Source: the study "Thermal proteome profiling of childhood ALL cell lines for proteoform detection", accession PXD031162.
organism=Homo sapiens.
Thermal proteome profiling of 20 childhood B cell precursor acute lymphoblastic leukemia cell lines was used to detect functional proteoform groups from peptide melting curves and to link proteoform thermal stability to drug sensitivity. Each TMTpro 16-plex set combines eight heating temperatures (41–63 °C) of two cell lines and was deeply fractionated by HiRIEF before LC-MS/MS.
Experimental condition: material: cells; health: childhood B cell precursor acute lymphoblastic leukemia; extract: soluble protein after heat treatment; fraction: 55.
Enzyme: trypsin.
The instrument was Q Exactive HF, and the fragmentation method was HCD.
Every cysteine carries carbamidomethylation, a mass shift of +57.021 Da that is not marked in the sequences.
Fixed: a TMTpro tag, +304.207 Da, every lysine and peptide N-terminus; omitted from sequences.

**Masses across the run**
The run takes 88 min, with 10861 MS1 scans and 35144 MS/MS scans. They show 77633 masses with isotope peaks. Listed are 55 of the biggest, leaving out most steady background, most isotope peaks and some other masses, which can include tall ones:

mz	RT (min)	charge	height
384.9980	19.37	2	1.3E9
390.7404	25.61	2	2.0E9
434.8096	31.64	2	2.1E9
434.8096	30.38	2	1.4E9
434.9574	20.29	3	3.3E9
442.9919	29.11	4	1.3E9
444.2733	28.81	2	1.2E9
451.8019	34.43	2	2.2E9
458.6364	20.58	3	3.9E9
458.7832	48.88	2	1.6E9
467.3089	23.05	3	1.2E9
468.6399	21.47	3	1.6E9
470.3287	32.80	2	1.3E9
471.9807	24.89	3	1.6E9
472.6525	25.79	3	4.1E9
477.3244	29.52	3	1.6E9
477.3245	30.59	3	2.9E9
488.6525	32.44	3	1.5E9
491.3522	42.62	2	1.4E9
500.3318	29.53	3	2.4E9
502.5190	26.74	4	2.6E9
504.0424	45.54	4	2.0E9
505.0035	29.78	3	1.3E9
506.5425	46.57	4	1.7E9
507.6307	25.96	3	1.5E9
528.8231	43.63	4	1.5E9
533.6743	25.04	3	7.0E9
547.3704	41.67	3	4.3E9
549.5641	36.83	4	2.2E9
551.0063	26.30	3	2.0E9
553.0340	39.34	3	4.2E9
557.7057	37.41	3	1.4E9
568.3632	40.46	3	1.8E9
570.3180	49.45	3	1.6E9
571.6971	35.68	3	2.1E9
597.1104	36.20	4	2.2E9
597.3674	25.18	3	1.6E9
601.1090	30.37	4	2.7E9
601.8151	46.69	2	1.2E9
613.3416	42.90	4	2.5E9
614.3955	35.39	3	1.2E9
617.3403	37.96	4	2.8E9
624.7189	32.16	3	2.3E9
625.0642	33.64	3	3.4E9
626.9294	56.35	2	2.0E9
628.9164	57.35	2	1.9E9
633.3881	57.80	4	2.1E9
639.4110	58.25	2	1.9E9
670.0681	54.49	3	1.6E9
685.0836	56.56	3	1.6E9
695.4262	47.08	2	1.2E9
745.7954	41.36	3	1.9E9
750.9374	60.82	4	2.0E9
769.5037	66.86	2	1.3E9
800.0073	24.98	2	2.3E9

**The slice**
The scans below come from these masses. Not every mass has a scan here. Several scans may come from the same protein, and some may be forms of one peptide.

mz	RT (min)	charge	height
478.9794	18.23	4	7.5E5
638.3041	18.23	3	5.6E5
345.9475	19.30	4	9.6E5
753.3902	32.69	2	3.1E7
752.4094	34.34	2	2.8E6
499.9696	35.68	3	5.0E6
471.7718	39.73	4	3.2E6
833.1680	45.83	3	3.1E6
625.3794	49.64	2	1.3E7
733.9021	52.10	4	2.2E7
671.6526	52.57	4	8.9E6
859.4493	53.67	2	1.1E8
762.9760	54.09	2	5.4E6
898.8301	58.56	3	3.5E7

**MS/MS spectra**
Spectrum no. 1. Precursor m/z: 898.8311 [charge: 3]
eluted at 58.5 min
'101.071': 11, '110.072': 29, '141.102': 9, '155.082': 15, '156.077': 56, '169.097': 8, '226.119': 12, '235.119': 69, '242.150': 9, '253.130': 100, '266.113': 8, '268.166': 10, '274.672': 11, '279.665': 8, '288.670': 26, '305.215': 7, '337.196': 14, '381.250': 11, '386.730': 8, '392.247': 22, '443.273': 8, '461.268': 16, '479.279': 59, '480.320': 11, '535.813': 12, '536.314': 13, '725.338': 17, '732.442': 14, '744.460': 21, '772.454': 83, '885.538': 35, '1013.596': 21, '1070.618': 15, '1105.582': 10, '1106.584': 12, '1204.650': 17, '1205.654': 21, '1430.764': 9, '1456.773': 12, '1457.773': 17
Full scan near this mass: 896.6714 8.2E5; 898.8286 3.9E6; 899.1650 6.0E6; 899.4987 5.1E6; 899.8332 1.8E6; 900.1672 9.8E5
Candidate: SSPPVLQGPAPAGFSQHPGLLVPH [strong, 90%]
From: Protein transport protein Sec16A (SEC16A, O15027)
Ion assignments: Q immonium 101.071 | H immonium 110.072 | int PA-CO 141.102 | int GP 155.082 | y1+ 156.077 | int PA 169.097 | int GPA 226.119 | y2-H2O+ 235.119 | int LQ 242.150 | y2+ 253.130 | int PGL 268.166 | tag ion 305.215 | int PGLL 381.250 | b1+ 392.247 | b2-H2O+ 461.268 | b2+ 479.279 | int PGLLV 480.320 | y7+ 732.442 | a5+ 744.460 | b5+ 772.454 | b6+ 885.538 | b7+ 1013.596 | b8+ 1070.618 | y14+ 1456.773 | y14+ M+1 1457.773

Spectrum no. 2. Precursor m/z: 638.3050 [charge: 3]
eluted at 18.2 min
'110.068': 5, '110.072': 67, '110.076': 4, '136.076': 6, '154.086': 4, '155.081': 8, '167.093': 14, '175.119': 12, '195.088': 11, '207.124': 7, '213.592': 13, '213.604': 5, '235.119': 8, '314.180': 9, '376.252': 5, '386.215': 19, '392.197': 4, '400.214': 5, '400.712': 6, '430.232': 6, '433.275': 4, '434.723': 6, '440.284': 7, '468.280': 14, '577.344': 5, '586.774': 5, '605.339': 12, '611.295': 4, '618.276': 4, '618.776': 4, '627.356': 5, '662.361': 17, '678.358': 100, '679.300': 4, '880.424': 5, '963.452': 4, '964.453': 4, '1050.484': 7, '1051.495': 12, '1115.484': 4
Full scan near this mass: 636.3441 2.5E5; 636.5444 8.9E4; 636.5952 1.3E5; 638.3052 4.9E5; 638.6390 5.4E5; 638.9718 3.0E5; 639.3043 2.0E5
Candidate: YHGHSM[+15.9949]SDPGVSYR [very strong, 98%]
From: Pyruvate dehydrogenase E1 component subunit alpha, somatic form, mitochondrial (PDHA1, P08559) (or a close relative)
Ion assignments: H immonium 110.072 | Y immonium 136.076 | int PG 155.081 | int HG-CO 167.093 | y1+ 175.119 | int HG 195.088 | b4++ 400.214 | b5-H2O++ 434.723 | a1+ 440.284 | b1+ 468.280 | a2+ 577.344 | b2+ 605.339 | b8++ 618.276 | b8++ M+1 618.776 | b3+ 662.361 | y6+ 678.358 | y8+ 880.424 | y9-CH4SO+ 963.452 | y9-CH4SO+ M+1 964.453 | y10-CH4SO+ 1050.484

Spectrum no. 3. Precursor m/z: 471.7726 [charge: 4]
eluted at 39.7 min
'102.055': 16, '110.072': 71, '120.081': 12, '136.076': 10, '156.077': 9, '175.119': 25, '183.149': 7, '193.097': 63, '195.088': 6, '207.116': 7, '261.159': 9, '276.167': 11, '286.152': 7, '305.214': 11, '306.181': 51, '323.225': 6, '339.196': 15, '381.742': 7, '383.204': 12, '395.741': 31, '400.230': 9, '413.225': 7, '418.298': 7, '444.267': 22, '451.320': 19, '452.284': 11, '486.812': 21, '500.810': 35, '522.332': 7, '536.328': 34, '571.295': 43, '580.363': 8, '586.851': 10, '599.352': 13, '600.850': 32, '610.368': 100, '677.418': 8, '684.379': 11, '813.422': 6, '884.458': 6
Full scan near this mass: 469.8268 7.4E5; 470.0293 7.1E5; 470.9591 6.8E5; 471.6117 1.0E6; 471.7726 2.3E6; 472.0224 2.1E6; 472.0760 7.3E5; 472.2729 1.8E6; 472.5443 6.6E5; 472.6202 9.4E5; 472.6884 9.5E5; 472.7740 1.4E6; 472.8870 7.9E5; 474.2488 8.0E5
Candidate: RSELPIAELTGHTR [very strong, 99%]
From: WD repeat-containing protein 26 (WDR26, Q9H7D7)
Ion assignments: E immonium 102.055 | H immonium 110.072 | y1+ 175.119 | int GH 195.088 | y3++ 207.116 | y2+ 276.167 | y5++ 286.152 | tag ion 305.214 | b3++ 339.196 | b4++ 395.741 | y3+ 413.225 | b5++ 444.267 | b6++ 500.810 | b7++ 536.328 | y5+ 571.295 | b8++ 600.850 | y6+ 684.379 | y7+ 813.422 | y8+ 884.458

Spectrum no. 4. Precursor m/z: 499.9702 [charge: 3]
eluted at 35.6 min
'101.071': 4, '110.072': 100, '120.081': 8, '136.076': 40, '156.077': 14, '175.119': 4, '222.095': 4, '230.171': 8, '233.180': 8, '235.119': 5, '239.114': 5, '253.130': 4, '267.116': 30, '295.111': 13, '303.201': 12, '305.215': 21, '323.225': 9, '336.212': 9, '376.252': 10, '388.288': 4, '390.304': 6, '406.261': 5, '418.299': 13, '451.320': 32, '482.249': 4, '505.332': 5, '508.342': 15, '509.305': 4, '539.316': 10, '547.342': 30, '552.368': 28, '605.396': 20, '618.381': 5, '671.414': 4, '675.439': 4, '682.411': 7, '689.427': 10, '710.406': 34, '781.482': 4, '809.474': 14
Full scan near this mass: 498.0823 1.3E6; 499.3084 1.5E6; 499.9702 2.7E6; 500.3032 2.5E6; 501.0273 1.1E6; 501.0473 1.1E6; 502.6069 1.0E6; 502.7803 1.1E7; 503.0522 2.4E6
Candidate: IEYVHTK [strong, 90%]
From: Casein kinase I isoform alpha (CSNK1A1, P48729) (or a close relative)
Ion assignments: H immonium 110.072 | Y immonium 136.076 | int HT 239.114 | tag ion 305.215 | y3-H2O++ 336.212 | a1+ 390.304 | b1+ 418.299 | y1+ 451.320 | b2+ 547.342 | y2+ 552.368 | y3-H2O+ 671.414 | a3+ 682.411 | y3+ 689.427 | b3+ 710.406 | a4+ 781.482 | b4+ 809.474

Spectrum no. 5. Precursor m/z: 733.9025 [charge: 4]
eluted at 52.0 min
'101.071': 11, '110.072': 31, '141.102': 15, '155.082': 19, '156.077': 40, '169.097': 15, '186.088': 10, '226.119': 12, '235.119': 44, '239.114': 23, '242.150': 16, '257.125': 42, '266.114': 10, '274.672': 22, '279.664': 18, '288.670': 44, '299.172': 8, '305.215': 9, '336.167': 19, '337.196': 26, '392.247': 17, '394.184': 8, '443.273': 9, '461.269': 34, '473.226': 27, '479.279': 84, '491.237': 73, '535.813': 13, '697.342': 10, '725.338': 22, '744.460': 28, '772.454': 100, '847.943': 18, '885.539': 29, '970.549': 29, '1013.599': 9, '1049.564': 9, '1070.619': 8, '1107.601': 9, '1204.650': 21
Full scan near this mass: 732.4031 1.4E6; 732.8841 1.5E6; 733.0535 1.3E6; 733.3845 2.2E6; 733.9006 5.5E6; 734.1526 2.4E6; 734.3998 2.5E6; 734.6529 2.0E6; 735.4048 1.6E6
Relative to scan 1, the neutral mass is about 238.11 Da heavier. Recurring here: that scan's b1+, b2+, b5+, b6+, b7+, b8+ and y1+. Shifted by that mass: that scan's y2+ to 491.237 (y4+ here), y7+ to 970.549 (y9+ here).
Candidate: SSPPVLQGPAPAGFSQHPGLLVPHTH [very strong, 99%]
From: Protein transport protein Sec16A (SEC16A, O15027)
Ion assignments: Q immonium 101.071 | H immonium 110.072 | int PA-CO 141.102 | int GP 155.082 | y1+ 156.077 | int PA 169.097 | int QG 186.088 | int GPA 226.119 | int HP 235.119 | y2-H2O+ 239.114 | int LQ 242.150 | y2+ 257.125 | int LQG 299.172 | tag ion 305.215 | int PHT 336.167 | b1+ 392.247 | y3+ 394.184 | b2-H2O+ 461.269 | y4-H2O+ 473.226 | b2+ 479.279 | y4+ 491.237 | a5+ 744.460 | b5+ 772.454 | y16++ 847.943 | b6+ 885.539 | y9+ 970.549 | b7+ 1013.599 | b8+ 1070.619 | y10+ 1107.601

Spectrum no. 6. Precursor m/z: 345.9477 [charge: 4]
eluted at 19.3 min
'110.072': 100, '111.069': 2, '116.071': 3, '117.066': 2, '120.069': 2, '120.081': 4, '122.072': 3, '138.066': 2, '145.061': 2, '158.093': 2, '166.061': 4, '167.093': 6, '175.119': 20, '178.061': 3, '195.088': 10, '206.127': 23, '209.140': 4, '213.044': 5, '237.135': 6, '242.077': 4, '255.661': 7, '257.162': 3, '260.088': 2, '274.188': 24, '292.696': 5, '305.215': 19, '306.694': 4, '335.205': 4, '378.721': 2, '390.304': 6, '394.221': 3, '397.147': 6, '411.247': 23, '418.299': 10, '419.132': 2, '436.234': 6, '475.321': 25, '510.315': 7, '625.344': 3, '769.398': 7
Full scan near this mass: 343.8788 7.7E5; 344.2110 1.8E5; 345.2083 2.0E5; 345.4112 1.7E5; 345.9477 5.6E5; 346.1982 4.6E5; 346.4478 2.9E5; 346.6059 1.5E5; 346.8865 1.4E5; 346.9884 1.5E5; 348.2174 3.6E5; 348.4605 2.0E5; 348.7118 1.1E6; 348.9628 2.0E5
Candidate: LGHGSDVHVR [very strong, 99%]
From: E3 ubiquitin-protein ligase HERC2 (HERC2, O95714)
Ion assignments: H immonium 110.072 | int GS-CO 117.066 | int GS 145.061 | y1-NH3+ 158.093 | int GH-CO 167.093 | y1+ 175.119 | int GH 195.088 | y3++ 206.127 | int VH-CO 209.140 | int VH 237.135 | int GSD-H2O 242.077 | y4++ 255.661 | y2-NH3+ 257.162 | int GSD 260.088 | y2+ 274.188 | tag ion 305.215 | b3++ 306.694 | b4++ 335.205 | b5++ 378.721 | a1+ 390.304 | y3-NH3+ 394.221 | int HGSD 397.147 | y3+ 411.247 | b1+ 418.299 | b6++ 436.234 | b2+ 475.321 | y4+ 510.315 | y5+ 625.344 | y7+ 769.398

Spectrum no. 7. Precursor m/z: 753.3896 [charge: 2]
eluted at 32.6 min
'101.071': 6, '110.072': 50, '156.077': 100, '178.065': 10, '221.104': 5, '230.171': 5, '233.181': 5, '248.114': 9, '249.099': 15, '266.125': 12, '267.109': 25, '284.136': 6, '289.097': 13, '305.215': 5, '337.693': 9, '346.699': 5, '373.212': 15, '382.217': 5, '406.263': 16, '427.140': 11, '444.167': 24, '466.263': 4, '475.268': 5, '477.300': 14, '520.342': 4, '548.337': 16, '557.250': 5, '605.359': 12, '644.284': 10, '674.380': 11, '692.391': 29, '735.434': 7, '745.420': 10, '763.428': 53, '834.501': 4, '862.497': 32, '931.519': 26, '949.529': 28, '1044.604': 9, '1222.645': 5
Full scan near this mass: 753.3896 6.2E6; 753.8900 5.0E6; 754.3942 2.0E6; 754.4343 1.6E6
Candidate: TAAGSAVSICQH [very strong, 99%]
From: Huntingtin (HTT, P42858)
Ion assignments: Q immonium 101.071 | H immonium 110.072 | y1+ 156.077 | y2-H2O+ 266.125 | y2-NH3+ 267.109 | y2+ 284.136 | int CQ 289.097 | tag ion 305.215 | b1+ 406.263 | y3-NH3+ 427.140 | y3+ 444.167 | b2+ 477.300 | a3+ 520.342 | b3+ 548.337 | y4+ 557.250 | b4+ 605.359 | y5+ 644.284 | b5-H2O+ 674.380 | b5+ 692.391 | a6+ 735.434 | b6-H2O+ 745.420 | b6+ 763.428 | a7+ 834.501 | b7+ 862.497 | b8-H2O+ 931.519 | b8+ 949.529 | b9-H2O+ 1044.604 | b10+ 1222.645

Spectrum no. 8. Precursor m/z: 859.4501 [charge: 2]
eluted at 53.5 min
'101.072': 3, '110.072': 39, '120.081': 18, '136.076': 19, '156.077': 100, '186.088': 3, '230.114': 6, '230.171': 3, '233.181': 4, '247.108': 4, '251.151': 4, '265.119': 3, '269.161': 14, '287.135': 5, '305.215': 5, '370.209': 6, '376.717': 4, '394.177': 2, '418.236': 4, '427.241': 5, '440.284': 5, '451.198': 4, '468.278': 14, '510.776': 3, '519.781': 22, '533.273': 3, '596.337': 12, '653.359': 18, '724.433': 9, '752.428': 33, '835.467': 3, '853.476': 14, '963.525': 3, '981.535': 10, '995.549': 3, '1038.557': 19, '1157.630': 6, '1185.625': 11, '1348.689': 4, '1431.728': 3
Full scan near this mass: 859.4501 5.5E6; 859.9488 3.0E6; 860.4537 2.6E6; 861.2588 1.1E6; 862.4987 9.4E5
Candidate: YQGVTQGFYTIH [very strong, 99%]
From: WD repeat-containing protein 26 (WDR26, Q9H7D7)
Ion assignments: Q immonium 101.072 | H immonium 110.072 | F immonium 120.081 | Y immonium 136.076 | y1+ 156.077 | int QG 186.088 | int TQ 230.114 | int YT-H2O 247.108 | y2-H2O+ 251.151 | int YT 265.119 | y2+ 269.161 | int TQG 287.135 | tag ion 305.215 | y3+ 370.209 | a1+ 440.284 | b1+ 468.278 | y4+ 533.273 | b2+ 596.337 | b3+ 653.359 | a4+ 724.433 | b4+ 752.428 | b5-H2O+ 835.467 | b5+ 853.476 | b6-H2O+ 963.525 | b6+ 981.535 | b7+ 1038.557 | a8+ 1157.630 | b8+ 1185.625 | b9+ 1348.689 | b10-H2O+ 1431.728

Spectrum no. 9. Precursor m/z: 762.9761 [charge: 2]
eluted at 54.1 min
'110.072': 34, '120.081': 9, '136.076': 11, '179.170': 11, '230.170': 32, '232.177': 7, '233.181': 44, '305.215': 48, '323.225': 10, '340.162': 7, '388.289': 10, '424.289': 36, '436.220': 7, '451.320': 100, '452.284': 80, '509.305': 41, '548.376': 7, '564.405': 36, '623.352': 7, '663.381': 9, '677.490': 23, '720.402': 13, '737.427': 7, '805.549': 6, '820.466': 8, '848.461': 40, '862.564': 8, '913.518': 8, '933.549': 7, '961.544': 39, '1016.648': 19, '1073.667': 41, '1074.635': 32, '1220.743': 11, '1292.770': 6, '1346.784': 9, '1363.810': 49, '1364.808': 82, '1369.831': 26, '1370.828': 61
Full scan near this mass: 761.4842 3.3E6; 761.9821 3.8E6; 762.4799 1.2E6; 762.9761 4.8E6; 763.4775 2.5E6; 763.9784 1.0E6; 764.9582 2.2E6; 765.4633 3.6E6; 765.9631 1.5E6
Candidate: FGPGGQLIK [very strong, 99%]
From: Protein transport protein Sec16A (SEC16A, O15027)
Ion assignments: F immonium 120.081 | tag ion 305.215 | int PGGQ 340.162 | a1+ 424.289 | y1+ 451.320 | b1+ 452.284 | b2+ 509.305 | y2+ 564.405 | b4+ 663.381 | y3+ 677.490 | b5+ 720.402 | y4+ 805.549 | a6+ 820.466 | b6+ 848.461 | y5+ 862.564 | a7+ 933.549 | b7+ 961.544 | y7+ 1016.648 | y8+ 1073.667 | b8+ 1074.635

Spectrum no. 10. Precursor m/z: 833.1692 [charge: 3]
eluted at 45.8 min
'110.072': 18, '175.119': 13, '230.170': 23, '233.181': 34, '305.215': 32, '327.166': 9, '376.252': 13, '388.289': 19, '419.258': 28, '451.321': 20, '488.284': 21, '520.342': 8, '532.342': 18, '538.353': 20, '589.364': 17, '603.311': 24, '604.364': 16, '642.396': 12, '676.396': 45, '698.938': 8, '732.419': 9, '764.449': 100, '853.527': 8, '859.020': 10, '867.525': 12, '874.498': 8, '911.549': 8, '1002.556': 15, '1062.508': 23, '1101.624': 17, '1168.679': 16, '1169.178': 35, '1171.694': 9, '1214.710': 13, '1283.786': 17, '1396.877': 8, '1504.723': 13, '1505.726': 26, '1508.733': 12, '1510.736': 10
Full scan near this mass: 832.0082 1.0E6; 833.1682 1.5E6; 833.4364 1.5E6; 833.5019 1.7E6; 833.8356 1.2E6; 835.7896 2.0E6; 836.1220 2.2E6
Candidate: NLGSPTQVISKPESK [very strong, 99%]
From: TERF1-interacting nuclear factor 2 (TINF2, Q9BSI4)
Ion assignments: tag ion 305.215 | int PTQ 327.166 | b1+ 419.258 | y1+ 451.321 | y2-H2O+ 520.342 | b2+ 532.342 | y2+ 538.353 | b3+ 589.364 | y6++ 642.396 | b4+ 676.396 | y7++ 698.938 | y4+ 764.449 | b11-NH3++ 859.020 | b11++ 867.525 | b6+ 874.498 | y11++ 911.549 | b7+ 1002.556 | b8+ 1101.624 | b9+ 1214.710 | y6+ 1283.786 | y7+ 1396.877
Likely co-fragmented peptide: ALDVSASDDEIAR (2+, m/z 833.44): y1+ 175.119 | y4+ 488.284 | y5+ 603.311 | b3+ 604.364 | y10+ 1062.508

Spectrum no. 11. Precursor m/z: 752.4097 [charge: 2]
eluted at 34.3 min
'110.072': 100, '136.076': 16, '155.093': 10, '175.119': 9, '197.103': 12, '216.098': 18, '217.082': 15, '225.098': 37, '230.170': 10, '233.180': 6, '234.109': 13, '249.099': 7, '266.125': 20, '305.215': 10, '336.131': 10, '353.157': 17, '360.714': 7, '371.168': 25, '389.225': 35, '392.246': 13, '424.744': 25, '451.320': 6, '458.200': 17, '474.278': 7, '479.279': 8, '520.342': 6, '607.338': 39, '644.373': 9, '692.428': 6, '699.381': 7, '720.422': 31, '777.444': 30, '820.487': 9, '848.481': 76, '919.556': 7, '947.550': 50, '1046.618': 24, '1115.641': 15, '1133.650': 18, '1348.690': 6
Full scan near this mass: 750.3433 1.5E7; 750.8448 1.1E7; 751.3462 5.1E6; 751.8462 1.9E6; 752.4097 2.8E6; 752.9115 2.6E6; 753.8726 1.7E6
Candidate: SSQIGAVVSHQS [very strong, 99%]
From: Pyridoxine-5'-phosphate oxidase (PNPO, Q9NVS9)
Ion assignments: H immonium 110.072 | int SH-CO 197.103 | y2-H2O+ 216.098 | y2-NH3+ 217.082 | int SH 225.098 | y2+ 234.109 | int HQ 266.125 | tag ion 305.215 | y3-H2O+ 353.157 | y3+ 371.168 | b1+ 392.246 | y4+ 458.200 | b2+ 479.279 | b3+ 607.338 | a4+ 692.428 | b4+ 720.422 | b5+ 777.444 | a6+ 820.487 | b6+ 848.481 | a7+ 919.556 | b7+ 947.550 | b8+ 1046.618 | b9-H2O+ 1115.641 | b9+ 1133.650

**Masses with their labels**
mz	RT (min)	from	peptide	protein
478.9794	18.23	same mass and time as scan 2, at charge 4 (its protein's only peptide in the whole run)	YHGHSM[+15.9949]SDPGVSYR	PDHA1 (or a close relative) (rests on one peptide)
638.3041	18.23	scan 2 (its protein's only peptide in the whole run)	YHGHSM[+15.9949]SDPGVSYR	PDHA1 (or a close relative) (rests on one peptide)
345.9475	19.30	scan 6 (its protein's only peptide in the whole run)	LGHGSDVHVR	HERC2 (rests on one peptide)
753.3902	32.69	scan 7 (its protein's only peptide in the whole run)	TAAGSAVSICQH	HTT (rests on one peptide)
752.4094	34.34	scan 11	SSQIGAVVSHQS	PNPO
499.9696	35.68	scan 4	IEYVHTK	CSNK1A1 (or a close relative)
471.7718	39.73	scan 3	RSELPIAELTGHTR	WDR26
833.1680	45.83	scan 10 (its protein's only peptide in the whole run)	NLGSPTQVISKPESK	TINF2 (rests on one peptide)
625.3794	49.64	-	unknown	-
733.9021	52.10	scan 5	SSPPVLQGPAPAGFSQHPGLLVPHTH	SEC16A
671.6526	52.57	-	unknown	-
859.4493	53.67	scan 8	YQGVTQGFYTIH	WDR26
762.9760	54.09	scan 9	FGPGGQLIK	SEC16A
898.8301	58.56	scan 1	SSPPVLQGPAPAGFSQHPGLLVPH	SEC16A

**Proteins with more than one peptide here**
- Scans 1, 5 and 9: 3 peptides of Protein transport protein Sec16A (SEC16A, O15027). These scans cover residues 73-98 and 1454-1462 of its 2357 residues.
- Scans 3 and 8: 2 peptides of WD repeat-containing protein 26 (WDR26, Q9H7D7). These scans cover residues 564-575 and 601-614 of its 661 residues.